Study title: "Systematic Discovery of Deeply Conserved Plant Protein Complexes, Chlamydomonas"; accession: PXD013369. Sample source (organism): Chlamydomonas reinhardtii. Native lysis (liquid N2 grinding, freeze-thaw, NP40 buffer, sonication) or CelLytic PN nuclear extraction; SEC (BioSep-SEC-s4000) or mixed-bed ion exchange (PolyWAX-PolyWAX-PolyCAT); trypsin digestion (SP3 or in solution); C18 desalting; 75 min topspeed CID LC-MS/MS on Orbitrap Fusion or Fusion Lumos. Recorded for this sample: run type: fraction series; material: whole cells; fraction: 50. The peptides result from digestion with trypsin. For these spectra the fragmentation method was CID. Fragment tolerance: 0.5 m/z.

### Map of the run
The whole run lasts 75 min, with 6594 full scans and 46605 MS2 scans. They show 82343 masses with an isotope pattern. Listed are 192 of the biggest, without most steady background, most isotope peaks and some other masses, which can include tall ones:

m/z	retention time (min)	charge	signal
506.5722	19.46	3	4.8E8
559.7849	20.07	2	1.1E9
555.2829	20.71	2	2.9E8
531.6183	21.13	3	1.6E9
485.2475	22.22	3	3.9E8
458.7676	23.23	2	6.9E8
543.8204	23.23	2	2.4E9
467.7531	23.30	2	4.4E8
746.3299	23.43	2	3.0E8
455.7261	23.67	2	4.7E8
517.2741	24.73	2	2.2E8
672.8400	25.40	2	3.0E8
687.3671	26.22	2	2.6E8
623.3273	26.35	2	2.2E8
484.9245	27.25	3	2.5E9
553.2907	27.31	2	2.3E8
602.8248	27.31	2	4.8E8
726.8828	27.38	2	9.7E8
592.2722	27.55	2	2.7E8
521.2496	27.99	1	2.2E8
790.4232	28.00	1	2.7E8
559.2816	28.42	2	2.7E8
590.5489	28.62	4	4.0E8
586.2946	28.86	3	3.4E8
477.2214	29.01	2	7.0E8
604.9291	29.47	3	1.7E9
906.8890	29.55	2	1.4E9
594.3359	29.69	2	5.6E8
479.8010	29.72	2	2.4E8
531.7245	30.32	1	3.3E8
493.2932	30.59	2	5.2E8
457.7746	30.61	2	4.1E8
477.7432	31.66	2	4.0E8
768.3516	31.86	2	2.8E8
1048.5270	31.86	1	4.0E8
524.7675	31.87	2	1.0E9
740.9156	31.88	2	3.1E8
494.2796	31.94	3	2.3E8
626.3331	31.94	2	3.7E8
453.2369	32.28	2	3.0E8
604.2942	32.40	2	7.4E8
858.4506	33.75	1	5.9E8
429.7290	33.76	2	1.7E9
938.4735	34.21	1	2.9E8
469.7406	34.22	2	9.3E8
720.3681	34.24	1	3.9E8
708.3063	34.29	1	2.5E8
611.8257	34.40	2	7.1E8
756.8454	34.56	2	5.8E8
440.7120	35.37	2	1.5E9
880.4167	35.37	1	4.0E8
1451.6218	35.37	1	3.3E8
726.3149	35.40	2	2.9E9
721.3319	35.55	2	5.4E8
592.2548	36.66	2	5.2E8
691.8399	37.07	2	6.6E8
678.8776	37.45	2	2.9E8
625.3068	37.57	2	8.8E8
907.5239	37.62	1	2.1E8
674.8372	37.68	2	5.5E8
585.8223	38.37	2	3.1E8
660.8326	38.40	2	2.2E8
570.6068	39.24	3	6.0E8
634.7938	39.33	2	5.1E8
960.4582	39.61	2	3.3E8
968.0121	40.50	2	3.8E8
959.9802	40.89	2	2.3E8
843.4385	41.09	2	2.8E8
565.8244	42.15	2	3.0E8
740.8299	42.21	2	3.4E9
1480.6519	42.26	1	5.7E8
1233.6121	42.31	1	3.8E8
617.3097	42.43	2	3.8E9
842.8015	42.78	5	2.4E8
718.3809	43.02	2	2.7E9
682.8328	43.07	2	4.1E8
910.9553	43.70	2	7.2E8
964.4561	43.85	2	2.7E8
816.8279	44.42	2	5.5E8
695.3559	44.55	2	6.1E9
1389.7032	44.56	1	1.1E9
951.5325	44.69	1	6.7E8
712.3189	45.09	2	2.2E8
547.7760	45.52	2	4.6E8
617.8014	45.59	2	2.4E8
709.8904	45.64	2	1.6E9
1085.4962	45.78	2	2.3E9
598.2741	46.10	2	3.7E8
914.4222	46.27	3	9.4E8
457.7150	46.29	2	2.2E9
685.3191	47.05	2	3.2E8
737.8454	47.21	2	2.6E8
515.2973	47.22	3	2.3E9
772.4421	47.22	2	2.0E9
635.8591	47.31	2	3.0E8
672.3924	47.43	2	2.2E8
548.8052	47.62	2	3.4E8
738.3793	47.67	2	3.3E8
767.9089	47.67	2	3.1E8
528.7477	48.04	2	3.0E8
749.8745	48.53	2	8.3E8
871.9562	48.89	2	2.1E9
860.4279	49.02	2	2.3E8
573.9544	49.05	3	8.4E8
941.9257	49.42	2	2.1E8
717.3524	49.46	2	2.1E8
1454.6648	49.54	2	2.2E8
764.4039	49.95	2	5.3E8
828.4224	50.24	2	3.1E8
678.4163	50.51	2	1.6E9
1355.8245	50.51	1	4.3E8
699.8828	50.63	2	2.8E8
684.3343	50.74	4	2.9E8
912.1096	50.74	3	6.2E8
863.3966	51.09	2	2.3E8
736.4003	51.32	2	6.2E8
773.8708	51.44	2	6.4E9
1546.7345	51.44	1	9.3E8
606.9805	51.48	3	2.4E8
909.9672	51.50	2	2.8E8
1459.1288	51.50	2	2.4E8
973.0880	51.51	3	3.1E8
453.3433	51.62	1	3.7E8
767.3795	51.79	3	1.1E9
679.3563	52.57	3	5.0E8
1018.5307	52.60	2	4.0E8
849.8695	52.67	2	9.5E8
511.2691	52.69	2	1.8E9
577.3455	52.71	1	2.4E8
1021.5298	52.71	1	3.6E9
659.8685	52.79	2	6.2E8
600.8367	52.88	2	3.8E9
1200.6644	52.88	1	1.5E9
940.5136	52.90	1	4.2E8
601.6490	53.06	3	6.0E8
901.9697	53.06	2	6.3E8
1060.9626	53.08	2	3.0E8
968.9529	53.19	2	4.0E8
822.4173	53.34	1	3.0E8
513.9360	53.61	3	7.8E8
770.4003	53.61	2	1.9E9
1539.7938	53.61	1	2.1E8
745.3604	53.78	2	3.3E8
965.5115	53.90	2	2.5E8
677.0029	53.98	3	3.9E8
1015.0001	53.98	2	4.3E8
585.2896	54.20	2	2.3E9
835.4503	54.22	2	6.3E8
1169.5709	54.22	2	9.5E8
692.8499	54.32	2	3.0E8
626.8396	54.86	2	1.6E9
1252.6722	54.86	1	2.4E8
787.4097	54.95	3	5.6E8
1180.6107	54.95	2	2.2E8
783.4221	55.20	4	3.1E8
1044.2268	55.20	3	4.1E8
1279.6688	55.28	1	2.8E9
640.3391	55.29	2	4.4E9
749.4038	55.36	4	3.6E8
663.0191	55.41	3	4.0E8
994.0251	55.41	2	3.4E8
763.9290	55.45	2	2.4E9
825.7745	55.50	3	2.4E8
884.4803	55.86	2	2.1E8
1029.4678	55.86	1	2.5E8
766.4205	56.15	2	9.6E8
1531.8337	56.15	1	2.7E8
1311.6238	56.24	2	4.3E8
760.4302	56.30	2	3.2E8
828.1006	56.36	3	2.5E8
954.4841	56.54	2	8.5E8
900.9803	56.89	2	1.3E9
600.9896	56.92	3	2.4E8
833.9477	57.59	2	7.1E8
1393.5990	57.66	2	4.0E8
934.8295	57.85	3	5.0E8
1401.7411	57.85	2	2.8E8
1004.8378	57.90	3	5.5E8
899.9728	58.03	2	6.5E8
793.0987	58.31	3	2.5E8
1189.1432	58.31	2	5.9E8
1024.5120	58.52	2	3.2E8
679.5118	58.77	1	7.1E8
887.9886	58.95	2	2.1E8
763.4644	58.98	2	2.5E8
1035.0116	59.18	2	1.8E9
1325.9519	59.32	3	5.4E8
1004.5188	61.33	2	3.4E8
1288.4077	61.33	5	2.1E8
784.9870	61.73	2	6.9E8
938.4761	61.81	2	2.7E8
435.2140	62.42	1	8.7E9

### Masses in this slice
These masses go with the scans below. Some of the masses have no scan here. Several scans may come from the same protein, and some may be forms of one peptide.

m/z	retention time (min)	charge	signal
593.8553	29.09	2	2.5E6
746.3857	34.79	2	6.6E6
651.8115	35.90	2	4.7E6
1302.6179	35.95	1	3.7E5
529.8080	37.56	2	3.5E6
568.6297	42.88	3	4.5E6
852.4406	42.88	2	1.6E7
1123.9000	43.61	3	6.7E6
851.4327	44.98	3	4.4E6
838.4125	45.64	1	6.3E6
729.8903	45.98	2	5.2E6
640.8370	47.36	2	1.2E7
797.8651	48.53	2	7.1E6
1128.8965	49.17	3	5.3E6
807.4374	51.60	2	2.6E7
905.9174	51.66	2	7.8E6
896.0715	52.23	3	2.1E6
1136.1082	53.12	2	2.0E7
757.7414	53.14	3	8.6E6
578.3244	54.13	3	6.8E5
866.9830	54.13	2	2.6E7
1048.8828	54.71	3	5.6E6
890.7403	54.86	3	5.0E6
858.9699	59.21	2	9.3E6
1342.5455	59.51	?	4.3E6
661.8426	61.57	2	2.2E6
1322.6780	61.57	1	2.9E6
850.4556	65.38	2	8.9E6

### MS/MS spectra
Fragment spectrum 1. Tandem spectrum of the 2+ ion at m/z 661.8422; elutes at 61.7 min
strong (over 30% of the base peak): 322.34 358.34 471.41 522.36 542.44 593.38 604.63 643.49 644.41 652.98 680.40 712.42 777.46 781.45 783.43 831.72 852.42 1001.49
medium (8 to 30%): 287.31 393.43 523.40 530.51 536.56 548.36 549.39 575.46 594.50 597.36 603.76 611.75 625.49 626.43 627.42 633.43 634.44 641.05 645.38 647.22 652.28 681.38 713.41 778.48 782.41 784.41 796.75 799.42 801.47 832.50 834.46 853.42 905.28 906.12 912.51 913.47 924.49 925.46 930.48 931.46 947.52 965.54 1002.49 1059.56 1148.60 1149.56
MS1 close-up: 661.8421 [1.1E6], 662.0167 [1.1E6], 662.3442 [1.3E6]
Peptide call: (+42.01)-MLALATSAEAFR
Chance of being right: 99%
From: Flagellar associated protein (CHLRE_16g668150v5, A0A2K3CUF3)
Fragment matches:
* 287.31 = b2
* 322.34 = y2
* 358.34 = b3
* 393.43 = y3
* 471.41 = b4
* 522.36 = y4
* 523.40 = y4 isotope
* 542.44 = b5
* 575.46 = y11++ or y5-H2O
* 593.38 = y5
* 594.50 = y5 isotope
* 625.49 = b6-H2O
* 643.49 = b6
* 652.98 = parent-H2O++
* 680.40 = y6
* 681.38 = y6 isotope
* 712.42 = b7-H2O
* 713.41 = b7-H2O isotope
* 781.45 = y7
* 782.41 = y7 isotope
* 783.43 = b8-H2O
* 784.41 = b8-H2O isotope
* 801.47 = b8
* 834.46 = y8-H2O
* 852.42 = y8
* 853.42 = y8 isotope
* 912.51 = b9-H2O
* 913.47 = b9-H2O isotope
* 930.48 = b9
* 931.46 = b9 isotope
* 965.54 = y9
* 1001.49 = b10
* 1002.49 = b10 isotope
* 1148.60 = b11

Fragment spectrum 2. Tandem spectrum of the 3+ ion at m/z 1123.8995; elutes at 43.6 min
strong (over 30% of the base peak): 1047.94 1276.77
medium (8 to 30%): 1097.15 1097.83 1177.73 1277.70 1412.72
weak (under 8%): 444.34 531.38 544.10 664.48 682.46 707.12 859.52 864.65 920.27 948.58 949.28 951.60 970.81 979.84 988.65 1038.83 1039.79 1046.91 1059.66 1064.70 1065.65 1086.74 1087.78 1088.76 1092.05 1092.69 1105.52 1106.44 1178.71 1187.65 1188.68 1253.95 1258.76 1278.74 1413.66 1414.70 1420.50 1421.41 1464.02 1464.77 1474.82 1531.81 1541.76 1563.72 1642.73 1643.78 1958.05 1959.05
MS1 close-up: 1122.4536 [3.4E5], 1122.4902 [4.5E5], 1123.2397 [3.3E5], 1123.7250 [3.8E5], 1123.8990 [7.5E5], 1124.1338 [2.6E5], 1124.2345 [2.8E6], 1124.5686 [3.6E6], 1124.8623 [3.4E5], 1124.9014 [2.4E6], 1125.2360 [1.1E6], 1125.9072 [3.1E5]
Peptide call: VVEHEAAQSLIVPTGPVTEPGAAGAEEAQSPEAK
Chance of being right: 99%
From: Flagellar associated protein (CHLRE_16g668150v5, A0A2K3CUF3)
Fragment matches:
* 444.34 = y4
* 531.38 = y5
* 707.12 = y15++
* 859.52 = y8
* 920.27 = y19++
* 979.84 = b19++
* 1047.94 = y22++
* 1064.70 = b10
* 1065.65 = b10 isotope
* 1097.15 = y23++
* 1177.73 = b11
* 1178.71 = b11 isotope
* 1187.65 = y12
* 1188.68 = y12 isotope
* 1276.77 = b12
* 1277.70 = b12 isotope
* 1412.72 = y15
* 1413.66 = y15 isotope
* 1420.50 = b29++
* 1464.02 = b30++
* 1541.76 = y16
* 1642.73 = y17
* 1643.78 = y17 isotope

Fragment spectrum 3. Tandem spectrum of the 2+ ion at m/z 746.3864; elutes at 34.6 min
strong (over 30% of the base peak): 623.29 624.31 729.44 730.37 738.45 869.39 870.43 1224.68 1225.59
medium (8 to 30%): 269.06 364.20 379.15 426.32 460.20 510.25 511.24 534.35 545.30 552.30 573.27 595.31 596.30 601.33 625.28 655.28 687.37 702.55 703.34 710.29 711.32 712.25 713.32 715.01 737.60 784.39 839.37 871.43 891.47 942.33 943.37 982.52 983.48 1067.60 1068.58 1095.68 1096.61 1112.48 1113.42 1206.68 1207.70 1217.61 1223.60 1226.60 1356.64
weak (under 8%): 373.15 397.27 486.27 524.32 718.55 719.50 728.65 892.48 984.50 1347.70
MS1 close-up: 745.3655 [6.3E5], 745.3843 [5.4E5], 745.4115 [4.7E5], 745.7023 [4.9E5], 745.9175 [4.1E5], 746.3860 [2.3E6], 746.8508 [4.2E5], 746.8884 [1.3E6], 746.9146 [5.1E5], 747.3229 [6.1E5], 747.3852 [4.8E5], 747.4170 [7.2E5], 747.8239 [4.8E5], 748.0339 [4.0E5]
Peptide call: HMQLLPGNPVEEK
Chance of being right: 99%
From: Flagellar associated protein (CHLRE_16g668150v5, A0A2K3CUF3)
Fragment matches:
* 269.06 = b2
* 379.15 = b3-H2O
* 397.27 = b3
* 486.27 = y4-H2O
* 510.25 = b4
* 595.31 = a5
* 601.33 = y5
* 623.29 = b5
* 703.34 = b6-NH3
* 737.60 = parent-H2O++
* 869.39 = y8
* 891.47 = b8
* 982.52 = y9
* 1095.68 = y10
* 1223.60 = y11

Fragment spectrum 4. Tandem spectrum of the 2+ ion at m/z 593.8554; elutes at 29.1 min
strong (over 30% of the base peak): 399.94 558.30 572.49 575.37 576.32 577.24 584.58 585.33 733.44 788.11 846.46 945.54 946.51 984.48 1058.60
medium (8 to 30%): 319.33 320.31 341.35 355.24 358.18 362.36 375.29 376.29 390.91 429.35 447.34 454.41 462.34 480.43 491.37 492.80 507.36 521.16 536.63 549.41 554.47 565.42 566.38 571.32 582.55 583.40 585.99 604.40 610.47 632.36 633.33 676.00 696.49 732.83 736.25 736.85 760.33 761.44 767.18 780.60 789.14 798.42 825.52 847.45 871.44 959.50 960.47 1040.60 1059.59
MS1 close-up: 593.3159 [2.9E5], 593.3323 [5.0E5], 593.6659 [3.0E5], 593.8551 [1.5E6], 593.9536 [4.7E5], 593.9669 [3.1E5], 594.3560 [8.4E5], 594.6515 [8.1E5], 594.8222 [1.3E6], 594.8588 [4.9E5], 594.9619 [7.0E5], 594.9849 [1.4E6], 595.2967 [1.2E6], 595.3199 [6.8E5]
Peptide call: KLVLELESQK
Chance of being right: 99%
From: Flagellar associated protein (CHLRE_16g668150v5, A0A2K3CUF3)
Fragment matches:
* 341.35 = b3
* 362.36 = y3
* 454.41 = b4
* 491.37 = y4
* 565.42 = b5-H2O
* 584.58 = parent-H2O++
* 604.40 = y5
* 696.49 = b6
* 733.44 = y6
* 825.52 = b7
* 846.46 = y7
* 847.45 = y7 isotope
* 945.54 = y8
* 946.51 = y8 isotope
* 1040.60 = b9
* 1058.60 = y9
* 1059.59 = y9 isotope

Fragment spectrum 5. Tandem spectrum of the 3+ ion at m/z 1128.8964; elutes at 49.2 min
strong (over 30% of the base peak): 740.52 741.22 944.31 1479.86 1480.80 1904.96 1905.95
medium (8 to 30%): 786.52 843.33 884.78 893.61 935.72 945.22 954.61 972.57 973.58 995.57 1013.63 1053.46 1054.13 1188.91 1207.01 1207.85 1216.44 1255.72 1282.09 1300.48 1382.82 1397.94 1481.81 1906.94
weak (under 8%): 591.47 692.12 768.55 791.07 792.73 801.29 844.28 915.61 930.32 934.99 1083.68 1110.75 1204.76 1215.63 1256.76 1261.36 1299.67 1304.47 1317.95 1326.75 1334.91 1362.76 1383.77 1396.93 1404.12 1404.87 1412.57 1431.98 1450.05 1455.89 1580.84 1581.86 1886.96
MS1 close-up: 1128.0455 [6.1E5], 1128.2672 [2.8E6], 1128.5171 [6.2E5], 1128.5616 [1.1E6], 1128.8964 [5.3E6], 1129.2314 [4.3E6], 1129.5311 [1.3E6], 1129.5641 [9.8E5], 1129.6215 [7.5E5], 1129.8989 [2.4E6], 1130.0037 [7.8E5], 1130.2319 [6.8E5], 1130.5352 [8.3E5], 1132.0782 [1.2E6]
Peptide call: TPTSVSAAAGEPSVASTSTTTPPPDLQQLSIDEK isolated at M+1
Chance of being right: 90%
From: Flagellar associated protein (CHLRE_16g668150v5, A0A2K3CUF3)
Fragment matches:
* 591.47 = y5
* 692.12 = y12++
* 740.52 = y13++
* 768.55 = b9-H2O
* 786.52 = b9
* 791.07 = y14++
* 893.61 = b20-H2O++
* 935.72 = y17++
* 944.31 = b21-H2O++
* 954.61 = b11-H2O
* 972.57 = b11
* 973.58 = b11 isotope
* 1207.01 = y23++
* 1255.72 = b14
* 1256.76 = b14 isotope
* 1299.67 = y25++
* 1326.75 = b15
* 1382.82 = y12
* 1383.77 = y12 isotope
* 1431.98 = b30-H2O++
* 1450.05 = y29++
* 1479.86 = y13
* 1480.80 = y13 isotope
* 1580.84 = y14
* 1581.86 = y14 isotope
* 1886.96 = b21-H2O
* 1904.96 = b21
* 1905.95 = b21 isotope

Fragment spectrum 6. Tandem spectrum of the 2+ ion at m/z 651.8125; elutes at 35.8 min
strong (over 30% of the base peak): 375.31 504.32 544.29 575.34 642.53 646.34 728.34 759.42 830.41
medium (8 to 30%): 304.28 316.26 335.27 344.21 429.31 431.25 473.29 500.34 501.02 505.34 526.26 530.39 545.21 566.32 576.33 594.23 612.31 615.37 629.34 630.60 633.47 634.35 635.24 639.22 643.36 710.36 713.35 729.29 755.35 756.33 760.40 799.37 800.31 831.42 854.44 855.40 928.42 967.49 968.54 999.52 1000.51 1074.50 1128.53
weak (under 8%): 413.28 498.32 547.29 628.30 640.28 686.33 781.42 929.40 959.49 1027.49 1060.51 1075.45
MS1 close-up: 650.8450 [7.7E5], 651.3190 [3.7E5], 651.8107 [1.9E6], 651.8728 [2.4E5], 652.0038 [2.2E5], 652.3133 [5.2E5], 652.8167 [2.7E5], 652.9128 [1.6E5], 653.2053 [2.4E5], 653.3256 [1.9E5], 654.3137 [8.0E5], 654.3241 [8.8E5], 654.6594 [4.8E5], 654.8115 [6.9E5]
Peptide call: LDDEALAAEAER
Chance of being right: 99%
From: Flagellar associated protein (CHLRE_16g668150v5, A0A2K3CUF3)
Fragment matches:
* 304.28 = y2
* 316.26 = a3
* 344.21 = b3
* 375.31 = y3
* 473.29 = b4
* 504.32 = y4
* 505.34 = y4 isotope
* 526.26 = b5-H2O
* 544.29 = b5
* 545.21 = b5 isotope
* 575.34 = y5
* 576.33 = y5 isotope
* 628.30 = y6-H2O
* 629.34 = y6-NH3 or a6
* 639.22 = b6-H2O
* 640.28 = b6-H2O isotope
* 642.53 = parent-H2O++
* 646.34 = y6
* 710.36 = b7-H2O
* 728.34 = b7
* 729.29 = b7 isotope
* 759.42 = y7
* 760.40 = y7 isotope
* 781.42 = b8-H2O
* 799.37 = b8
* 800.31 = b8 isotope
* 830.41 = y8
* 831.42 = y8 isotope
* 928.42 = b9
* 929.40 = b9 isotope
* 959.49 = y9
* 999.52 = b10
* 1074.50 = y10
* 1075.45 = y10 isotope
* 1128.53 = b11

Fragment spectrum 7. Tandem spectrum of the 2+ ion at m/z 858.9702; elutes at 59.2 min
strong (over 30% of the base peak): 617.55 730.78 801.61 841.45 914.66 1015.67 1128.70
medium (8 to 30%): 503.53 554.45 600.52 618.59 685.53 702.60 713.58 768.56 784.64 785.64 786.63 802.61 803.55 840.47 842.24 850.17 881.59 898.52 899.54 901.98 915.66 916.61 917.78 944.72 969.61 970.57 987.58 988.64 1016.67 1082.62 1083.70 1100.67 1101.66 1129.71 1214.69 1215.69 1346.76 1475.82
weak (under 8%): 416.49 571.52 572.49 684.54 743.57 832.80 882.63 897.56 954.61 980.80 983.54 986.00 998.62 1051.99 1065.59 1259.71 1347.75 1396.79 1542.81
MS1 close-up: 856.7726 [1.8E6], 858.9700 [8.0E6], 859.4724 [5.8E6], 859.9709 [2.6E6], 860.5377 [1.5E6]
Peptide call: QLESMLTLALNSLQR
Chance of being right: 99%
From: Flagellar associated protein (CHLRE_16g668150v5, A0A2K3CUF3)
Fragment matches:
* 416.49 = y3
* 503.53 = y4
* 571.52 = b5-H2O
* 572.49 = b5-NH3
* 600.52 = y5-NH3
* 617.55 = y5
* 618.59 = y5 isotope
* 684.54 = b6-H2O
* 685.53 = b6-NH3
* 702.60 = b6
* 713.58 = y6-NH3
* 784.64 = y7-NH3
* 801.61 = y7
* 802.61 = y7 isotope
* 803.55 = b7
* 850.17 = parent-H2O++
* 897.56 = y8-NH3
* 898.52 = b8-H2O
* 914.66 = y8
* 915.66 = y8 isotope
* 916.61 = b8
* 969.61 = b9-H2O
* 987.58 = b9
* 988.64 = b9 isotope
* 998.62 = y9-NH3
* 1015.67 = y9
* 1016.67 = y9 isotope
* 1082.62 = b10-H2O
* 1100.67 = b10
* 1101.66 = b10 isotope
* 1128.70 = y10
* 1129.71 = y10 isotope
* 1214.69 = b11
* 1215.69 = b11 isotope
* 1259.71 = y11
* 1346.76 = y12
* 1347.75 = y12 isotope
* 1396.79 = b13-H2O
* 1475.82 = y13
* 1542.81 = b14

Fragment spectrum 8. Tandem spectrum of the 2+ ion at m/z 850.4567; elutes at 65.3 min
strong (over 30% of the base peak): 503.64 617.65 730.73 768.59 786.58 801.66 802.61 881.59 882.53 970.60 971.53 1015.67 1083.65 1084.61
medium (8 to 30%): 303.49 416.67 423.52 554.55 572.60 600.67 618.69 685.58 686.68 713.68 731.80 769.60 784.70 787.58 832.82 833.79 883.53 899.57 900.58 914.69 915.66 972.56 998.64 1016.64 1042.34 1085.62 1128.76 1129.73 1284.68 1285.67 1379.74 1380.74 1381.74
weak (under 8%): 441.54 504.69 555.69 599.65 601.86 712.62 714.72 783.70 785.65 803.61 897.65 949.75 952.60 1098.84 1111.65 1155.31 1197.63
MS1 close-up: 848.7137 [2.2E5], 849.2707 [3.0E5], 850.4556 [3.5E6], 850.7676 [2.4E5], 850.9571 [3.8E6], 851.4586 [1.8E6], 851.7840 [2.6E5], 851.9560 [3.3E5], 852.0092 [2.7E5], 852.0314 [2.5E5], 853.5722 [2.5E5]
Compared with scan 7, this peptide measures about 17.03 Da lighter. Recurring here: scan 7's y3, y4, y5, y7, y8, y9 and y10. Shifted by that mass: that scan's b6 to 685.58, b7 to 786.58, b8 to 899.57, b9 to 970.60, b10 to 1083.65.
Peptide call: (-17.03)-QLESMLTLALNSLQR
Chance of being right: 99%
From: Flagellar associated protein (CHLRE_16g668150v5, A0A2K3CUF3)
Fragment matches:
* 303.49 = y2
* 416.67 = y3
* 423.52 = b4-H2O
* 441.54 = b4
* 503.64 = y4
* 504.69 = y4 isotope
* 554.55 = b5-H2O
* 555.69 = b5-H2O isotope
* 572.60 = b5
* 599.65 = y5-H2O
* 617.65 = y5
* 618.69 = y5 isotope
* 685.58 = b6
* 686.68 = b6 isotope
* 712.62 = y6-H2O
* 713.68 = y6-NH3
* 714.72 = y6-NH3 isotope
* 730.73 = y6
* 731.80 = y6 isotope
* 768.59 = b7-H2O
* 783.70 = y7-H2O
* 784.70 = y7-NH3
* 785.65 = y7-NH3 isotope
* 786.58 = b7
* 787.58 = b7 isotope
* 801.66 = y7
* 802.61 = y7 isotope
* 881.59 = b8-H2O
* 882.53 = b8-H2O isotope
* 897.65 = y8-NH3
* 899.57 = b8
* 900.58 = b8 isotope
* 914.69 = y8
* 915.66 = y8 isotope
* 952.60 = b9-H2O
* 970.60 = b9
* 971.53 = b9 isotope
* 1015.67 = y9
* 1016.64 = y9 isotope
* 1083.65 = b10
* 1084.61 = b10 isotope
* 1128.76 = y10
* 1129.73 = y10 isotope
* 1197.63 = b11
* 1284.68 = b12
* 1285.67 = b12 isotope

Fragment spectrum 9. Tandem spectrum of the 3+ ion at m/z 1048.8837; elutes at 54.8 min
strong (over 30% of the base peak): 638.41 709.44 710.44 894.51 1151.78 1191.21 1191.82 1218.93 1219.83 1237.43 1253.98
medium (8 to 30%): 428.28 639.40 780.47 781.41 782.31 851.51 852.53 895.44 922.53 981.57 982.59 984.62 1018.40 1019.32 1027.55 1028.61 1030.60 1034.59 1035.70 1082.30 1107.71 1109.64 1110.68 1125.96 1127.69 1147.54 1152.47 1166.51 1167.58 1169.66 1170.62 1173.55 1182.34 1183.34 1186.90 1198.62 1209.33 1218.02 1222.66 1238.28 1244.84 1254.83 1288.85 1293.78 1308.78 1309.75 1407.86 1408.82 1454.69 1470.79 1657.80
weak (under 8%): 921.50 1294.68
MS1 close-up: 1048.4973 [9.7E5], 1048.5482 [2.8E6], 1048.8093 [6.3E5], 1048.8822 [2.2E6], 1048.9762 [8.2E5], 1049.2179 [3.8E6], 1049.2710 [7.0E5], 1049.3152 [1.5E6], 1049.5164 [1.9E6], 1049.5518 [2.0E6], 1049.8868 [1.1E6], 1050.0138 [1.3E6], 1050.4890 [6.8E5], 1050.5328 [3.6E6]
Peptide call: AAPVASAAAAISAGGAAVATEAAADGQAAAAPLPSPK isolated at M+1
Chance of being right: 98%
From: Flagellar associated protein (CHLRE_16g668150v5, A0A2K3CUF3)
Fragment matches:
* 428.28 = y4
* 638.41 = y6
* 709.44 = y7
* 780.47 = y8
* 851.51 = y9
* 852.53 = y9 isotope
* 894.51 = b11
* 895.44 = b11 isotope
* 922.53 = y10
* 981.57 = b12
* 982.59 = b12 isotope
* 1034.59 = b13-H2O
* 1035.70 = b13-H2O isotope
* 1082.30 = y25++
* 1107.71 = y12
* 1109.64 = b14
* 1110.68 = b14 isotope
* 1125.96 = y26++
* 1147.54 = b28++
* 1166.51 = b15
* 1167.58 = b15 isotope
* 1182.34 = y27++
* 1218.02 = b30++ or y28++
* 1222.66 = y13
* 1244.84 = b31-H2O++ or y29-NH3++
* 1253.98 = b31++
* 1288.85 = y30++
* 1293.78 = y14
* 1294.68 = y14 isotope
* 1308.78 = b17
* 1309.75 = b17 isotope
* 1407.86 = b18
* 1408.82 = b18 isotope

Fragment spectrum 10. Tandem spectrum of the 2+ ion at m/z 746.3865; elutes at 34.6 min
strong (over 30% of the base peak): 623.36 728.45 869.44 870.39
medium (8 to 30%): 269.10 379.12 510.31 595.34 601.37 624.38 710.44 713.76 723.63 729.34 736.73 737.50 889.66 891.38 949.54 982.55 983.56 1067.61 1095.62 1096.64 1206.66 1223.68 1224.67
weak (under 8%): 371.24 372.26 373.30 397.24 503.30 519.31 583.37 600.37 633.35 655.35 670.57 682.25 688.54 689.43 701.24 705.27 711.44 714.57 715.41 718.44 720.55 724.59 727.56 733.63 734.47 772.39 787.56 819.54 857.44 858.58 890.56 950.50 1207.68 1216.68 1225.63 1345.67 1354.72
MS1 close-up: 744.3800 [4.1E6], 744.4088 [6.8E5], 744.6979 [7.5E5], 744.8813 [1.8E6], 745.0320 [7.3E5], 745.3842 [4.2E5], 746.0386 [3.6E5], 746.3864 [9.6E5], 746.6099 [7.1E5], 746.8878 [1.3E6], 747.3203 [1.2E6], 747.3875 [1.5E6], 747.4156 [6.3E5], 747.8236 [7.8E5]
Same precursor as scan 3 and at about the same time. Shared peaks include that scan's b4, b5, b8, y5, y8, y9, y10 and y11.
Peptide call: HMQLLPGNPVEEK
Chance of being right: 99%
From: Flagellar associated protein (CHLRE_16g668150v5, A0A2K3CUF3)
Fragment matches:
* 269.10 = b2
* 379.12 = b3-H2O
* 397.24 = b3
* 510.31 = b4
* 583.37 = y5-H2O
* 595.34 = a5
* 601.37 = y5
* 623.36 = b5
* 624.38 = b5 isotope
* 720.55 = b6
* 737.50 = parent-H2O++
* 772.39 = y7
* 869.44 = y8
* 870.39 = y8 isotope
* 891.38 = b8
* 982.55 = y9
* 983.56 = y9 isotope
* 1095.62 = y10
* 1096.64 = y10 isotope
* 1206.66 = y11-NH3
* 1207.68 = y11-NH3 isotope
* 1216.68 = b11
* 1223.68 = y11
* 1224.67 = y11 isotope
* 1345.67 = b12
* 1354.72 = y12

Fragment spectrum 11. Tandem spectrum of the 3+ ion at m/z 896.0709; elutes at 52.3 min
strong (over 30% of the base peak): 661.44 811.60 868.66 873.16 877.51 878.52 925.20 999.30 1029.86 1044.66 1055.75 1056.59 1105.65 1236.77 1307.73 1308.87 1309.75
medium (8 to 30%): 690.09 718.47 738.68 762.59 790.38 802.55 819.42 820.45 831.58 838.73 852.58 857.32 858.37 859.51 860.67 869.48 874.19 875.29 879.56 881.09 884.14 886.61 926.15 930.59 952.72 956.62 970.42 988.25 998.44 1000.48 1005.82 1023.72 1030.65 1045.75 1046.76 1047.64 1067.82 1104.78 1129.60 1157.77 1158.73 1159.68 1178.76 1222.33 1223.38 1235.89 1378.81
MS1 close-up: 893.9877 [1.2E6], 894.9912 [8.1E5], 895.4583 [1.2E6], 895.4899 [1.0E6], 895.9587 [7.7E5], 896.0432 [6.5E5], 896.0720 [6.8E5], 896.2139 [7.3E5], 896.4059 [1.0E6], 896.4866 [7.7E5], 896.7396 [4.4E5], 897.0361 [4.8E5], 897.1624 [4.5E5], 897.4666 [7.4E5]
Peptide call: LTDFVNFLNGENPGAC(+57.02)M(+15.99)FHAQMR isolated at M+1
Chance of being right: 45%
Also possible: LTDFVNFLNGENPGAC(+57.02)MFHAQM(+15.99)R isolated at M+1 (30%); LTDFVNFLN(+0.98)GENPGAC(+57.02)M(+15.99)FHAQMR (10%)
From: Flagellar associated protein (CHLRE_16g668150v5, A0A2K3CUF3)
Fragment matches under the best match:
* 661.44 = y11++
* 718.47 = y12++
* 811.60 = y14++
* 819.42 = b7-H2O
* 820.45 = b7-H2O isotope
* 868.66 = y15++
* 925.20 = y16++
* 998.44 = y17++
* 1055.75 = y18++
* 1178.76 = y20++

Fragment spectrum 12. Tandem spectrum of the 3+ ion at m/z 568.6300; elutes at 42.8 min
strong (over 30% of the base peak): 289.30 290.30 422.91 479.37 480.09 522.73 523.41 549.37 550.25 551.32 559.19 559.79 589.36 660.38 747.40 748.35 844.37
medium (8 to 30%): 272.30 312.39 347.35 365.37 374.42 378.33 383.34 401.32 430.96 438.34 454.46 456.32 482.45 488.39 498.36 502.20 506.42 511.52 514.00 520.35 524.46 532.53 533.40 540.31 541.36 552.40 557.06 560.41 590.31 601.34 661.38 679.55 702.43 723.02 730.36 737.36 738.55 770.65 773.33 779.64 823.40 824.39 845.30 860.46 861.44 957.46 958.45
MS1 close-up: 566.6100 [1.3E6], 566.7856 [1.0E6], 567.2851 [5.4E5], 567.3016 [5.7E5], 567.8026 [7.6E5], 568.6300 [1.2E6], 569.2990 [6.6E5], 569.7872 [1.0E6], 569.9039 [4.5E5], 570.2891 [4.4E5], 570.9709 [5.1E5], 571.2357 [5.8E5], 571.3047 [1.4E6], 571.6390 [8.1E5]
Peptide call: AGC(+57.02)QALTAAISANQSLK
Chance of being right: 99%
From: Flagellar associated protein (CHLRE_16g668150v5, A0A2K3CUF3)
Fragment matches:
* 347.35 = y3
* 378.33 = b8-H2O++
* 422.91 = b9++
* 430.96 = y8++
* 479.37 = b10++
* 522.73 = b11++
* 549.37 = b12-H2O++
* 589.36 = y5
* 590.31 = y5 isotope
* 601.34 = b6
* 660.38 = y6
* 661.38 = y6 isotope
* 679.55 = b14++
* 702.43 = b7
* 723.02 = b15++
* 730.36 = y7-NH3
* 747.40 = y7
* 748.35 = y7 isotope
* 773.33 = b8
* 779.64 = b16++ or y15-H2O++
* 844.37 = b9
* 845.30 = b9 isotope
* 860.46 = y8
* 861.44 = y8 isotope
* 957.46 = b10
* 958.45 = b10 isotope

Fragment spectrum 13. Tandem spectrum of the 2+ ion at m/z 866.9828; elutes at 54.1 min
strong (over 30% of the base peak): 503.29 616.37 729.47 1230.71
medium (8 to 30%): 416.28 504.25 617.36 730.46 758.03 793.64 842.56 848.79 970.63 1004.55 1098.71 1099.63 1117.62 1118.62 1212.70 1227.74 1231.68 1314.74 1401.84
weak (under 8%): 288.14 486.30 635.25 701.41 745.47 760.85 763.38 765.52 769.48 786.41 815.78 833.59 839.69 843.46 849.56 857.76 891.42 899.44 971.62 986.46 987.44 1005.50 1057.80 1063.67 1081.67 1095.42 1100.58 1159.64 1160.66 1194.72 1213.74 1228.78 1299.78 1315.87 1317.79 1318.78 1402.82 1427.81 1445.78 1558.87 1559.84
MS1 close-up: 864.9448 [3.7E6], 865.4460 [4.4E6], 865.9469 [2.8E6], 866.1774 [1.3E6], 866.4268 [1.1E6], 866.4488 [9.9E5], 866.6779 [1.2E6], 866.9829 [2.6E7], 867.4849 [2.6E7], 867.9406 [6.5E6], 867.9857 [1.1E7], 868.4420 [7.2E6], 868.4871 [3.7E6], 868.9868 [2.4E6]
Peptide call: FALSSEQQLLISQLR
Chance of being right: 99%
From: Flagellar associated protein (CHLRE_16g668150v5, A0A2K3CUF3)
Fragment matches:
* 288.14 = y2
* 416.28 = y3
* 486.30 = y4-NH3
* 503.29 = y4
* 504.25 = y4 isotope
* 616.37 = y5
* 635.25 = b6
* 701.41 = y12++
* 729.47 = y6
* 730.46 = y6 isotope
* 745.47 = b7-H2O
* 758.03 = y13++
* 763.38 = b7
* 793.64 = y14++
* 842.56 = y7
* 843.46 = y7 isotope
* 891.42 = b8
* 970.63 = y8
* 971.62 = y8 isotope
* 986.46 = b9-H2O
* 1004.55 = b9
* 1005.50 = b9 isotope
* 1081.67 = y9-NH3
* 1098.71 = y9
* 1117.62 = b10
* 1118.62 = b10 isotope
* 1212.70 = b11-H2O
* 1227.74 = y10
* 1228.78 = y10 isotope
* 1230.71 = b11
* 1231.68 = b11 isotope
* 1299.78 = b12-H2O
* 1314.74 = y11
* 1315.87 = y11 isotope
* 1317.79 = b12
* 1318.78 = b12 isotope
* 1401.84 = y12
* 1402.82 = y12 isotope
* 1427.81 = b13-H2O
* 1445.78 = b13
* 1558.87 = b14
* 1559.84 = b14 isotope

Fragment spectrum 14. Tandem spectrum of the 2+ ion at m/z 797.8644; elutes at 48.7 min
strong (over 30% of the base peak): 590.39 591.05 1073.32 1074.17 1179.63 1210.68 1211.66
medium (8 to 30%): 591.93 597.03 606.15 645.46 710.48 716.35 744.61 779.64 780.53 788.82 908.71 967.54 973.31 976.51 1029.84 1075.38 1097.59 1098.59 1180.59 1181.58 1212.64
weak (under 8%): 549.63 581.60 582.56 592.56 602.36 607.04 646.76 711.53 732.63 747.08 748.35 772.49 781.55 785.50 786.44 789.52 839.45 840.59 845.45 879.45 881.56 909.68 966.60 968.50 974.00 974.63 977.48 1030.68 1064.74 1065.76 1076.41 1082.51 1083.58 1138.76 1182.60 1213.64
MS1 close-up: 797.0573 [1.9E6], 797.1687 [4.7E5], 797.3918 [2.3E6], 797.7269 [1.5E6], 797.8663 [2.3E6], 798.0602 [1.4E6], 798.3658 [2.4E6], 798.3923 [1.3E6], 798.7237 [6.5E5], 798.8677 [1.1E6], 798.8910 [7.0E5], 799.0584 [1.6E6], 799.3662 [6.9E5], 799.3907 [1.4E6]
Peptide call: QFMIVMEDEEPAR
Chance of being right: 90%
From: Flagellar associated protein (CHLRE_16g668150v5, A0A2K3CUF3)
Fragment matches:
* 602.36 = b5-NH3
* 716.35 = y6
* 788.82 = parent-H2O++
* 845.45 = y7
* 879.45 = b7
* 976.51 = y8

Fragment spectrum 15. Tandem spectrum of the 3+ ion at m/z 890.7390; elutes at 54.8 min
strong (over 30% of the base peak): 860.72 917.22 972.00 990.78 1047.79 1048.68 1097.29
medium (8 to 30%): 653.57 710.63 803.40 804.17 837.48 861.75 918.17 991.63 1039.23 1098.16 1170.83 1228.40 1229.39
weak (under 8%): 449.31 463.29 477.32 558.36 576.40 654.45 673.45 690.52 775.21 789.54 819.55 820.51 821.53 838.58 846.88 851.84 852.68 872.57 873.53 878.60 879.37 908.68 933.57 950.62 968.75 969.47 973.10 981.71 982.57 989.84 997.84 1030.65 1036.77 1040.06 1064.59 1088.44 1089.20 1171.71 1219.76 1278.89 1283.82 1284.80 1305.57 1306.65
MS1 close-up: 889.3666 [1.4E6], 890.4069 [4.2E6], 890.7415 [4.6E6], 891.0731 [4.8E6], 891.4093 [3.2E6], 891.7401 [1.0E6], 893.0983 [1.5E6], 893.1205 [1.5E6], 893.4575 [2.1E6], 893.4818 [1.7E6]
Peptide call: LTDFVNFLN(+0.98)GENPGAC(+57.02)MFHAQMR
Chance of being right: 45%
Also possible: LTDFVNFLNGEN(+0.98)PGAC(+57.02)MFHAQMR (30%); LTDFVNFLNGENPGAC(+57.02)MFHAQMR isolated at M+1 (10%)
A deamidated peptide is hard to tell from a heavier isotope of the unmodified one.
From: Flagellar associated protein (CHLRE_16g668150v5, A0A2K3CUF3)
Fragment matches under the best match:
* 477.32 = b4
* 558.36 = b5-H2O
* 653.57 = y11++
* 690.52 = b6
* 710.63 = y12++
* 789.54 = y6
* 803.40 = y14++
* 837.48 = b7
* 838.58 = b7 isotope
* 860.72 = y15++
* 917.22 = y16++
* 950.62 = b8
* 990.78 = y17++
* 1039.23 = y18-H2O++
* 1047.79 = y18++
* 1097.29 = y19++
* 1170.83 = y20++
* 1228.40 = y21++
* 1305.57 = y11
* 1306.65 = y11 isotope

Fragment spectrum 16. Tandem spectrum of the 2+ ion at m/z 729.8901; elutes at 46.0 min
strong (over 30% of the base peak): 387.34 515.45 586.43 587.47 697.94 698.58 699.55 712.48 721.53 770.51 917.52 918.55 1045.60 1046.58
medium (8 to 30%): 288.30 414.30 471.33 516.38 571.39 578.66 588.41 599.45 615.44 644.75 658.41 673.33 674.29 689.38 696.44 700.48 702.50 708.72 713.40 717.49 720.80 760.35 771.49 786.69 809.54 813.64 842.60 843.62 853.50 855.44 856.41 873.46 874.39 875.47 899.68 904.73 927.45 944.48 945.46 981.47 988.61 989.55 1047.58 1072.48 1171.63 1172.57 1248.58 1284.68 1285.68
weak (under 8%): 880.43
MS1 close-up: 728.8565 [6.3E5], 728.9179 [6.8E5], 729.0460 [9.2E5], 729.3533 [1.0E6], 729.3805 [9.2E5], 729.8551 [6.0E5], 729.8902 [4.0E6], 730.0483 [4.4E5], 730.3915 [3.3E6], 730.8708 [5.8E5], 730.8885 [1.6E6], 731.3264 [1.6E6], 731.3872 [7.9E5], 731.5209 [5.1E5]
Peptide call: IGDQGAM(+15.99)ALAQVIR
Chance of being right: 99%
From: Flagellar associated protein (CHLRE_16g668150v5, A0A2K3CUF3)
Fragment matches:
* 288.30 = y2
* 387.34 = y3
* 414.30 = b4
* 471.33 = b5
* 515.45 = y4
* 516.38 = y4 isotope
* 586.43 = y5
* 689.38 = b7
* 699.55 = y6
* 700.48 = y6 isotope
* 720.80 = parent-H2O++
* 760.35 = b8
* 770.51 = y7
* 771.49 = y7 isotope
* 855.44 = b9-H2O
* 873.46 = b9
* 874.39 = b9 isotope
* 917.52 = y8
* 918.55 = y8 isotope
* 927.45 = b10-NH3
* 944.48 = b10
* 945.46 = b10 isotope
* 988.61 = y9
* 989.55 = y9 isotope
* 1045.60 = y10
* 1046.58 = y10 isotope
* 1072.48 = b11
* 1171.63 = b12
* 1172.57 = b12 isotope
* 1284.68 = b13
* 1285.68 = b13 isotope

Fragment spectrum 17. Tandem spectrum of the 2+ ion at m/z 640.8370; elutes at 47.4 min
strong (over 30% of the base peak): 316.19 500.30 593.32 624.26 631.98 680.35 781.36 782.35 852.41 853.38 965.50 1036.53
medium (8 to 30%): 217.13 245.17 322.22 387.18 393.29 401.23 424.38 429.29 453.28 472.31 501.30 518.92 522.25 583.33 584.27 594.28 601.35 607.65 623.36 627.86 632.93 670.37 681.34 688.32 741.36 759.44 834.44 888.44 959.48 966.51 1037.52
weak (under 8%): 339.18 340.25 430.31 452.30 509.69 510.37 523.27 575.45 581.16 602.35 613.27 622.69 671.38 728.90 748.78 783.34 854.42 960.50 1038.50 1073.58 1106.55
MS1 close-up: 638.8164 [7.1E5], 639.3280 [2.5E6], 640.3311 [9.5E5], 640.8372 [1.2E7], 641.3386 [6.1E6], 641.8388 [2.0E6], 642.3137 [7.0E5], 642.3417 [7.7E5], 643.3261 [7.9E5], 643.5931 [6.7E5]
Relative to scan 1, the neutral mass is about 42.01 Da lighter. Shared peaks include that scan's y2, y3, y4, y5, y6, y7, y8 and y9. Shifted by that mass: that scan's b2 to 245.17, b3 to 316.19, b4 to 429.29, b5 to 500.30, b6 to 601.35.
Peptide call: MLALATSAEAFR
Chance of being right: 99%
From: Flagellar associated protein (CHLRE_16g668150v5, A0A2K3CUF3)
Fragment matches:
* 217.13 = a2
* 245.17 = b2
* 316.19 = b3
* 322.22 = y2
* 393.29 = y3
* 401.23 = a4
* 429.29 = b4
* 430.31 = b4 isotope
* 472.31 = a5
* 500.30 = b5
* 501.30 = b5 isotope
* 518.92 = y10++
* 522.25 = y4
* 523.27 = y4 isotope
* 583.33 = b6-H2O
* 593.32 = y5
* 594.28 = y5 isotope
* 601.35 = b6
* 602.35 = b6 isotope
* 631.98 = parent-H2O++
* 670.37 = b7-H2O
* 680.35 = y6
* 681.34 = y6 isotope
* 688.32 = b7
* 741.36 = b8-H2O
* 759.44 = b8
* 781.36 = y7
* 782.35 = y7 isotope
* 834.44 = y8-H2O
* 852.41 = y8
* 853.38 = y8 isotope
* 888.44 = b9
* 959.48 = b10
* 960.50 = b10 isotope
* 965.50 = y9
* 966.51 = y9 isotope
* 1036.53 = y10
* 1037.52 = y10 isotope
* 1106.55 = b11

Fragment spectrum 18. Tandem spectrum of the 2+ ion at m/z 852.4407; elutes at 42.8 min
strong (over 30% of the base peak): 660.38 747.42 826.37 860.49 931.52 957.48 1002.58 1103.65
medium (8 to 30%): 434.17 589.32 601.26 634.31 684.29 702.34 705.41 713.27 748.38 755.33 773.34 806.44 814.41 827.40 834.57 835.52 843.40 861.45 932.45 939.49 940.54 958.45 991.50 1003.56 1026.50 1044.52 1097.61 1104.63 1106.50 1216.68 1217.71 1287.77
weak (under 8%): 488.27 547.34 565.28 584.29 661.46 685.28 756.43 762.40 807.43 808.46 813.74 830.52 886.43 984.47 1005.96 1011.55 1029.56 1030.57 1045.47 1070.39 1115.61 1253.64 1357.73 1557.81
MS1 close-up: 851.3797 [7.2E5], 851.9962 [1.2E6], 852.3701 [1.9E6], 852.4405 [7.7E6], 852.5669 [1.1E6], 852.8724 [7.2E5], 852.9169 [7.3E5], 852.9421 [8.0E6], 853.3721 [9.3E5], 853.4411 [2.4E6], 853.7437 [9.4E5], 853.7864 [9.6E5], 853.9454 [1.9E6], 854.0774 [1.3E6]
The same neutral mass as scan 12, at another charge and at about the same time. Shared peaks include that scan's b6, b7, b8, b10, y5, y6, y7 and y8.
Peptide call: AGC(+57.02)QALTAAISANQSLK
Chance of being right: 99%
From: Flagellar associated protein (CHLRE_16g668150v5, A0A2K3CUF3)
Fragment matches:
* 488.27 = b5
* 584.29 = b6-NH3
* 589.32 = y5
* 601.26 = b6
* 660.38 = y6
* 661.46 = y6 isotope
* 684.29 = b7-H2O
* 702.34 = b7
* 747.42 = y7
* 748.38 = y7 isotope
* 755.33 = b8-H2O
* 773.34 = b8
* 826.37 = b9-H2O
* 843.40 = parent-H2O++
* 860.49 = y8
* 861.45 = y8 isotope
* 931.52 = y9
* 932.45 = y9 isotope
* 939.49 = b10-H2O
* 940.54 = b10-H2O isotope
* 957.48 = b10
* 958.45 = b10 isotope
* 984.47 = y10-H2O
* 1002.58 = y10
* 1003.56 = y10 isotope
* 1026.50 = b11-H2O
* 1044.52 = b11
* 1045.47 = b11 isotope
* 1097.61 = b12-H2O
* 1103.65 = y11
* 1104.63 = y11 isotope
* 1115.61 = b12
* 1216.68 = y12
* 1217.71 = y12 isotope
* 1287.77 = y13
* 1357.73 = b14

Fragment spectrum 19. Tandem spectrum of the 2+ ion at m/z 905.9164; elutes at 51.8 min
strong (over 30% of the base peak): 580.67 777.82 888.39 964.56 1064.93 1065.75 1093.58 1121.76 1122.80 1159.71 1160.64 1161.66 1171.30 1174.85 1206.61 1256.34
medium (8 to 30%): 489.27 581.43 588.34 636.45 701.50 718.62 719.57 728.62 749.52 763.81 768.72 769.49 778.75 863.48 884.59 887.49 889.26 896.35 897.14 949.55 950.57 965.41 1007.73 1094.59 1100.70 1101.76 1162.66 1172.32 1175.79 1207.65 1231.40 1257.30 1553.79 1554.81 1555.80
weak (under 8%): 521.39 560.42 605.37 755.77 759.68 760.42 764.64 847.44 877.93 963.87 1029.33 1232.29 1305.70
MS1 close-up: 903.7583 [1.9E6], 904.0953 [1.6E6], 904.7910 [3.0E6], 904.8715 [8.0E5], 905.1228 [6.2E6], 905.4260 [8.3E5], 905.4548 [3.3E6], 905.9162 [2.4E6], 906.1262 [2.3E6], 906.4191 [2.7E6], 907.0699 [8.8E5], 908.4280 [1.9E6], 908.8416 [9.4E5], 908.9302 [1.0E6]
Peptide call: QDFDVIETNLDNTMR
Chance of being right: 90%
From: Flagellar associated protein (CHLRE_16g668150v5, A0A2K3CUF3)
Fragment matches:
* 489.27 = b4-NH3
* 521.39 = y4
* 588.34 = b5-NH3
* 605.37 = b5
* 636.45 = y5
* 701.50 = b6-NH3
* 718.62 = b6
* 749.52 = y6
* 847.44 = b7
* 863.48 = y7
* 897.14 = parent-H2O++
* 964.56 = y8
* 965.41 = y8 isotope
* 1093.58 = y9
* 1094.59 = y9 isotope
* 1206.61 = y10
* 1207.65 = y10 isotope
* 1305.70 = y11

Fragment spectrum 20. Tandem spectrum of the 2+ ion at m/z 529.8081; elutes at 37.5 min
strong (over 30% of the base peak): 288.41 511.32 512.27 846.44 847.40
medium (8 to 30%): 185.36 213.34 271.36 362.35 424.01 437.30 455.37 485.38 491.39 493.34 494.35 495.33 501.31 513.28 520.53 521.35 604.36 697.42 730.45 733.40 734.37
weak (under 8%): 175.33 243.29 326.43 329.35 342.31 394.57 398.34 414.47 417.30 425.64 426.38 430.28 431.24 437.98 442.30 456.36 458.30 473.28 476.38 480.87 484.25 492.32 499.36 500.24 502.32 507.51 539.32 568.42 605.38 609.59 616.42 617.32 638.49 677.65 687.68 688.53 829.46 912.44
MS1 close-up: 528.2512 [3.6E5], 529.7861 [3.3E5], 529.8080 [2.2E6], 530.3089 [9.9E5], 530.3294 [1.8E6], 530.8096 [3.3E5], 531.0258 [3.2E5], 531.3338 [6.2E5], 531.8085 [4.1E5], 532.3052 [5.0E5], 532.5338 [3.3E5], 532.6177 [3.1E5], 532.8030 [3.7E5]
Relative to scan 4, this peptide measures about 128.09 Da lighter. Shared peaks include that scan's y3, y4, y5, y6 and y7. Shifted by that mass: that scan's b3 to 213.34 (b2 here), b4 to 326.43 (b3 here), b6 to 568.42 (b5 here), b7 to 697.42 (b6 here), b9 to 912.44 (b8 here).
Peptide call: LVLELESQK
Chance of being right: 99%
From: Flagellar associated protein (CHLRE_16g668150v5, A0A2K3CUF3)
Fragment matches:
* 185.36 = a2
* 213.34 = b2
* 326.43 = b3
* 362.35 = y3
* 424.01 = y7++
* 437.30 = b4-H2O
* 455.37 = b4
* 456.36 = b4 isotope
* 491.39 = y4
* 492.32 = y4 isotope
* 568.42 = b5
* 604.36 = y5
* 605.38 = y5 isotope
* 697.42 = b6
* 733.40 = y6
* 734.37 = y6 isotope
* 829.46 = y7-NH3
* 846.44 = y7
* 847.40 = y7 isotope
* 912.44 = b8

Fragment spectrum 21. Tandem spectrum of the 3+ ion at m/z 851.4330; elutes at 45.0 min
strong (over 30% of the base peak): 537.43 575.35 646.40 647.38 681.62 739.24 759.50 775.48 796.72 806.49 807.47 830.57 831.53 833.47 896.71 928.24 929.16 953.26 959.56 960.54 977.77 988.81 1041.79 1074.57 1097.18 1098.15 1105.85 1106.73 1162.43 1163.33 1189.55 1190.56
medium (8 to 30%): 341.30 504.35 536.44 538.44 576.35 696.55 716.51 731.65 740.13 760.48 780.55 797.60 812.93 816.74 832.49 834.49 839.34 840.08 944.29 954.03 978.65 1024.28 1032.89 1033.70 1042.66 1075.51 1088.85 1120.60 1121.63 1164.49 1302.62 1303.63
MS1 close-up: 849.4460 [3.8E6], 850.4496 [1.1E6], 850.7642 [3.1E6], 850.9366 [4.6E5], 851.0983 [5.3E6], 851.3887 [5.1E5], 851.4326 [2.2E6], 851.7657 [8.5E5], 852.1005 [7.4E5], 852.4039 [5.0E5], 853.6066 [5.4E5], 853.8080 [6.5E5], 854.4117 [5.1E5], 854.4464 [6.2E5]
Peptide call: NLLQQVHGTEKLDDEALAAEAER isolated at M+2
Chance of being right: 98%
From: Flagellar associated protein (CHLRE_16g668150v5, A0A2K3CUF3)
Fragment matches:
* 341.30 = b3
* 504.35 = y4
* 575.35 = y5
* 576.35 = y5 isotope
* 646.40 = y6
* 647.38 = y6 isotope
* 681.62 = b12++
* 696.55 = b6
* 739.24 = b13++
* 759.50 = y7
* 760.48 = y7 isotope
* 775.48 = y21+++
* 780.55 = y14++
* 796.72 = b14++
* 812.93 = y22+++
* 830.57 = y8
* 831.53 = y8 isotope
* 833.47 = b7
* 834.49 = b7 isotope
* 896.71 = b16++
* 928.24 = y17++
* 944.29 = b17-H2O++
* 953.26 = b17++
* 959.56 = y9
* 960.54 = y9 isotope
* 977.77 = y18++
* 988.81 = b18++
* 1024.28 = b19++
* 1041.79 = y19++
* 1074.57 = y10
* 1075.51 = y10 isotope
* 1088.85 = b20++
* 1105.85 = y20++
* 1120.60 = b10
* 1121.63 = b10 isotope
* 1162.43 = y21++
* 1189.55 = y11
* 1190.56 = y11 isotope
* 1302.62 = y12
* 1303.63 = y12 isotope

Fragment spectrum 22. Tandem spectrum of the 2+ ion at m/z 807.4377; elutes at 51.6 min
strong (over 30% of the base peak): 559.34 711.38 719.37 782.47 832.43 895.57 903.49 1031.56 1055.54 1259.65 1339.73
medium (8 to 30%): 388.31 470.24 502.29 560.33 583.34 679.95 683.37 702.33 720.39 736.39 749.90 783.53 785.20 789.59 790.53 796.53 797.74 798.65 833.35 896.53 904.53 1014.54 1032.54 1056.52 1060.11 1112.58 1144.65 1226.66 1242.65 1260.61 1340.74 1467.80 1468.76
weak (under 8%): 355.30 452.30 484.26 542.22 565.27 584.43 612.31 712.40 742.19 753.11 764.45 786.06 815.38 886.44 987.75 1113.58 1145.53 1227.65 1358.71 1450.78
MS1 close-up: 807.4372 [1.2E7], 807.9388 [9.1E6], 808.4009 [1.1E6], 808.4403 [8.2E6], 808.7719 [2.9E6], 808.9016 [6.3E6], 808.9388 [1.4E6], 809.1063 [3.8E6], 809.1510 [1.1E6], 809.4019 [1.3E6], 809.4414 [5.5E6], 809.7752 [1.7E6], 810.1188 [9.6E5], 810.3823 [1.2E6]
Peptide call: AALVDLQALC(+57.02)GNLQK
Chance of being right: 99%
From: Flagellar associated protein (CHLRE_16g668150v5, A0A2K3CUF3)
Fragment matches:
* 355.30 = b4
* 388.31 = y3
* 470.24 = b5
* 484.26 = y4-H2O
* 502.29 = y4
* 542.22 = y5-NH3
* 559.34 = y5
* 560.33 = y5 isotope
* 565.27 = b6-H2O
* 583.34 = b6
* 584.43 = b6 isotope
* 679.95 = y12++
* 702.33 = y6-NH3
* 711.38 = b7
* 712.40 = b7 isotope
* 719.37 = y6
* 720.39 = y6 isotope
* 736.39 = y13++
* 764.45 = b8-H2O
* 782.47 = b8
* 783.53 = b8 isotope
* 798.65 = parent-H2O++
* 815.38 = y7-NH3
* 832.43 = y7
* 833.35 = y7 isotope
* 886.44 = y8-NH3
* 895.57 = b9
* 896.53 = b9 isotope
* 903.49 = y8
* 904.53 = y8 isotope
* 1014.54 = y9-NH3
* 1031.56 = y9
* 1032.54 = y9 isotope
* 1055.54 = b10
* 1056.52 = b10 isotope
* 1112.58 = b11
* 1113.58 = b11 isotope
* 1144.65 = y10
* 1145.53 = y10 isotope
* 1226.66 = b12
* 1227.65 = b12 isotope
* 1242.65 = y11-NH3
* 1259.65 = y11
* 1260.61 = y11 isotope
* 1339.73 = b13
* 1358.71 = y12
* 1450.78 = b14-NH3
* 1467.80 = b14
* 1468.76 = b14 isotope

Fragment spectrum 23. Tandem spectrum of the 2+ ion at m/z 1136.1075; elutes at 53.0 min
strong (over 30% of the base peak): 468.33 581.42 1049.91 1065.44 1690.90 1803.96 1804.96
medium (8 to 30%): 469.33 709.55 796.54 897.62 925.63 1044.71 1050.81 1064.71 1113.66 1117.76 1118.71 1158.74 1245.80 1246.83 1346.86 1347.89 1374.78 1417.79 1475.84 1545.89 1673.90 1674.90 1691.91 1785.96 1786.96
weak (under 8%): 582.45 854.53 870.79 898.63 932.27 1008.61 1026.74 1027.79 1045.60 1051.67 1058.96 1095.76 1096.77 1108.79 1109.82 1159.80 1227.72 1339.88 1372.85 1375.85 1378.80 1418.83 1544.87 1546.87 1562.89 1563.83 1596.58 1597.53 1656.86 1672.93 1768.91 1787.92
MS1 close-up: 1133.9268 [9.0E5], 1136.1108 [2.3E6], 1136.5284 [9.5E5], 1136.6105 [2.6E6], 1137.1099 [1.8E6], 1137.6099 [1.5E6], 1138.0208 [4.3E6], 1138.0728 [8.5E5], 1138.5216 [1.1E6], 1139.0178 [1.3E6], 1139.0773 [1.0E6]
Peptide call: AVLQSVQQATSNFTSGAIPVPR
Chance of being right: 99%
From: Flagellar associated protein (CHLRE_16g668150v5, A0A2K3CUF3)
Fragment matches:
* 468.33 = y4
* 469.33 = y4 isotope
* 581.42 = y5
* 582.45 = y5 isotope
* 709.55 = y7
* 796.54 = y8
* 854.53 = b8
* 897.62 = y9
* 898.63 = y9 isotope
* 925.63 = b9
* 1008.61 = b10-H2O
* 1044.71 = y10
* 1045.60 = y10 isotope
* 1095.76 = b11-H2O
* 1113.66 = b11
* 1158.74 = y11
* 1159.80 = y11 isotope
* 1245.80 = y12
* 1246.83 = y12 isotope
* 1346.86 = y13
* 1347.89 = y13 isotope
* 1374.78 = b13
* 1375.85 = b13 isotope
* 1417.79 = y14
* 1418.83 = y14 isotope
* 1475.84 = b14
* 1544.87 = b15-H2O
* 1545.89 = y15
* 1546.87 = y15 isotope
* 1562.89 = b15
* 1563.83 = b15 isotope
* 1656.86 = y16-NH3
* 1672.93 = b17-H2O
* 1673.90 = y16
* 1674.90 = y16 isotope
* 1690.90 = b17
* 1691.91 = b17 isotope
* 1785.96 = b18-H2O
* 1786.96 = b18-NH3
* 1787.92 = b18-NH3 isotope
* 1803.96 = b18
* 1804.96 = b18 isotope

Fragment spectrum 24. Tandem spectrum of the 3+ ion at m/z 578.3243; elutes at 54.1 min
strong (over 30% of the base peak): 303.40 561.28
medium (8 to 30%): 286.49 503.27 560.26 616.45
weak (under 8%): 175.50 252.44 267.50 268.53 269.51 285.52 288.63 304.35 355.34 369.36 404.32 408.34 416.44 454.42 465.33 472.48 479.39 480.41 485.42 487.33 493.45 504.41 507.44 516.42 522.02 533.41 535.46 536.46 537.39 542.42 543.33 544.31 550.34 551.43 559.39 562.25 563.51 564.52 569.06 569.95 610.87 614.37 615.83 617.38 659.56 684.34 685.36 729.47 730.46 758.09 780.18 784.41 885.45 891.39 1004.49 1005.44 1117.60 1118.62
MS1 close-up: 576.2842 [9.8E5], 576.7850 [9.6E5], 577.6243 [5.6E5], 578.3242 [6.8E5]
Same neutral mass as scan 13, in a different charge state and at about the same time. Recurring here: that scan's b8, b9, b10, y4, y5 and y6.
Peptide call: FALSSEQQLLISQLR
Chance of being right: 90%
From: Flagellar associated protein (CHLRE_16g668150v5, A0A2K3CUF3)
Fragment matches:
* 503.27 = y4
* 504.41 = y4 isotope
* 559.39 = b10++
* 615.83 = b11++
* 616.45 = y5
* 659.56 = b12++
* 729.47 = y6
* 730.46 = y6 isotope
* 780.18 = b14++
* 784.41 = y14-H2O++
* 891.39 = b8
* 1004.49 = b9
* 1005.44 = b9 isotope
* 1117.60 = b10
* 1118.62 = b10 isotope

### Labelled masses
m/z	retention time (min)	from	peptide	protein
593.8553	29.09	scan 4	KLVLELESQK	Flagellar associated protein (A0A2K3CUF3)
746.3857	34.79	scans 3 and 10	HMQLLPGNPVEEK	Flagellar associated protein (A0A2K3CUF3)
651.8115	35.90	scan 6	LDDEALAAEAER	Flagellar associated protein (A0A2K3CUF3)
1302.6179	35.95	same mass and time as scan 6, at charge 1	LDDEALAAEAER	Flagellar associated protein (A0A2K3CUF3)
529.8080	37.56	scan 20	LVLELESQK	Flagellar associated protein (A0A2K3CUF3)
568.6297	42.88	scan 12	AGC(+57.02)QALTAAISANQSLK	Flagellar associated protein (A0A2K3CUF3)
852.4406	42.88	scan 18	AGC(+57.02)QALTAAISANQSLK	Flagellar associated protein (A0A2K3CUF3)
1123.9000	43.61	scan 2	VVEHEAAQSLIVPTGPVTEPGAAGAEEAQSPEAK	Flagellar associated protein (A0A2K3CUF3)
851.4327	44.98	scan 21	NLLQQVHGTEKLDDEALAAEAER isolated at M+2	Flagellar associated protein (A0A2K3CUF3)
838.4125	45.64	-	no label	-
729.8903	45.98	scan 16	IGDQGAM(+15.99)ALAQVIR	Flagellar associated protein (A0A2K3CUF3)
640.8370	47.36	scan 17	MLALATSAEAFR	Flagellar associated protein (A0A2K3CUF3)
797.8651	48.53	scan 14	QFMIVMEDEEPAR	Flagellar associated protein (A0A2K3CUF3)
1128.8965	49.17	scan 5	TPTSVSAAAGEPSVASTSTTTPPPDLQQLSIDEK isolated at M+1	Flagellar associated protein (A0A2K3CUF3)
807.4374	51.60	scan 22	AALVDLQALC(+57.02)GNLQK	Flagellar associated protein (A0A2K3CUF3)
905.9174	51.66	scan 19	QDFDVIETNLDNTMR	Flagellar associated protein (A0A2K3CUF3)
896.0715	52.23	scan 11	LTDFVNFLNGENPGAC(+57.02)M(+15.99)FHAQMR isolated at M+1 (modification uncertain)	Flagellar associated protein (A0A2K3CUF3)
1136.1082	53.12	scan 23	AVLQSVQQATSNFTSGAIPVPR	Flagellar associated protein (A0A2K3CUF3)
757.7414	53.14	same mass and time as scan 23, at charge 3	AVLQSVQQATSNFTSGAIPVPR	Flagellar associated protein (A0A2K3CUF3)
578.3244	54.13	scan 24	FALSSEQQLLISQLR	Flagellar associated protein (A0A2K3CUF3)
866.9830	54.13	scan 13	FALSSEQQLLISQLR	Flagellar associated protein (A0A2K3CUF3)
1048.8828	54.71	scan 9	AAPVASAAAAISAGGAAVATEAAADGQAAAAPLPSPK isolated at M+1	Flagellar associated protein (A0A2K3CUF3)
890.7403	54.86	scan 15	LTDFVNFLN(+0.98)GENPGAC(+57.02)MFHAQMR (uncertain)	Flagellar associated protein (A0A2K3CUF3)
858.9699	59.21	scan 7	QLESMLTLALNSLQR	Flagellar associated protein (A0A2K3CUF3)
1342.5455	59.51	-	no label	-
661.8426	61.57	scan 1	(+42.01)-MLALATSAEAFR	Flagellar associated protein (A0A2K3CUF3)
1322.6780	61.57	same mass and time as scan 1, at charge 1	(+42.01)-MLALATSAEAFR	Flagellar associated protein (A0A2K3CUF3)
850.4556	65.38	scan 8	(-17.03)-QLESMLTLALNSLQR	Flagellar associated protein (A0A2K3CUF3)

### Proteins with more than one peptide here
- Scans 1, 2, 3, 4, 5, 6, 7, 8, 9, 10, 11, 12, 13, 14, 15, 16, 17, 18, 19, 20, 21, 22, 23 and 24: 18 peptides of Flagellar associated protein (CHLRE_16g668150v5, A0A2K3CUF3). These scans cover residues 1-27, 80-101, 119-181, 196-210, 286-369, 372-405, 440-462, 547-560 and 578-607 of its 634 residues.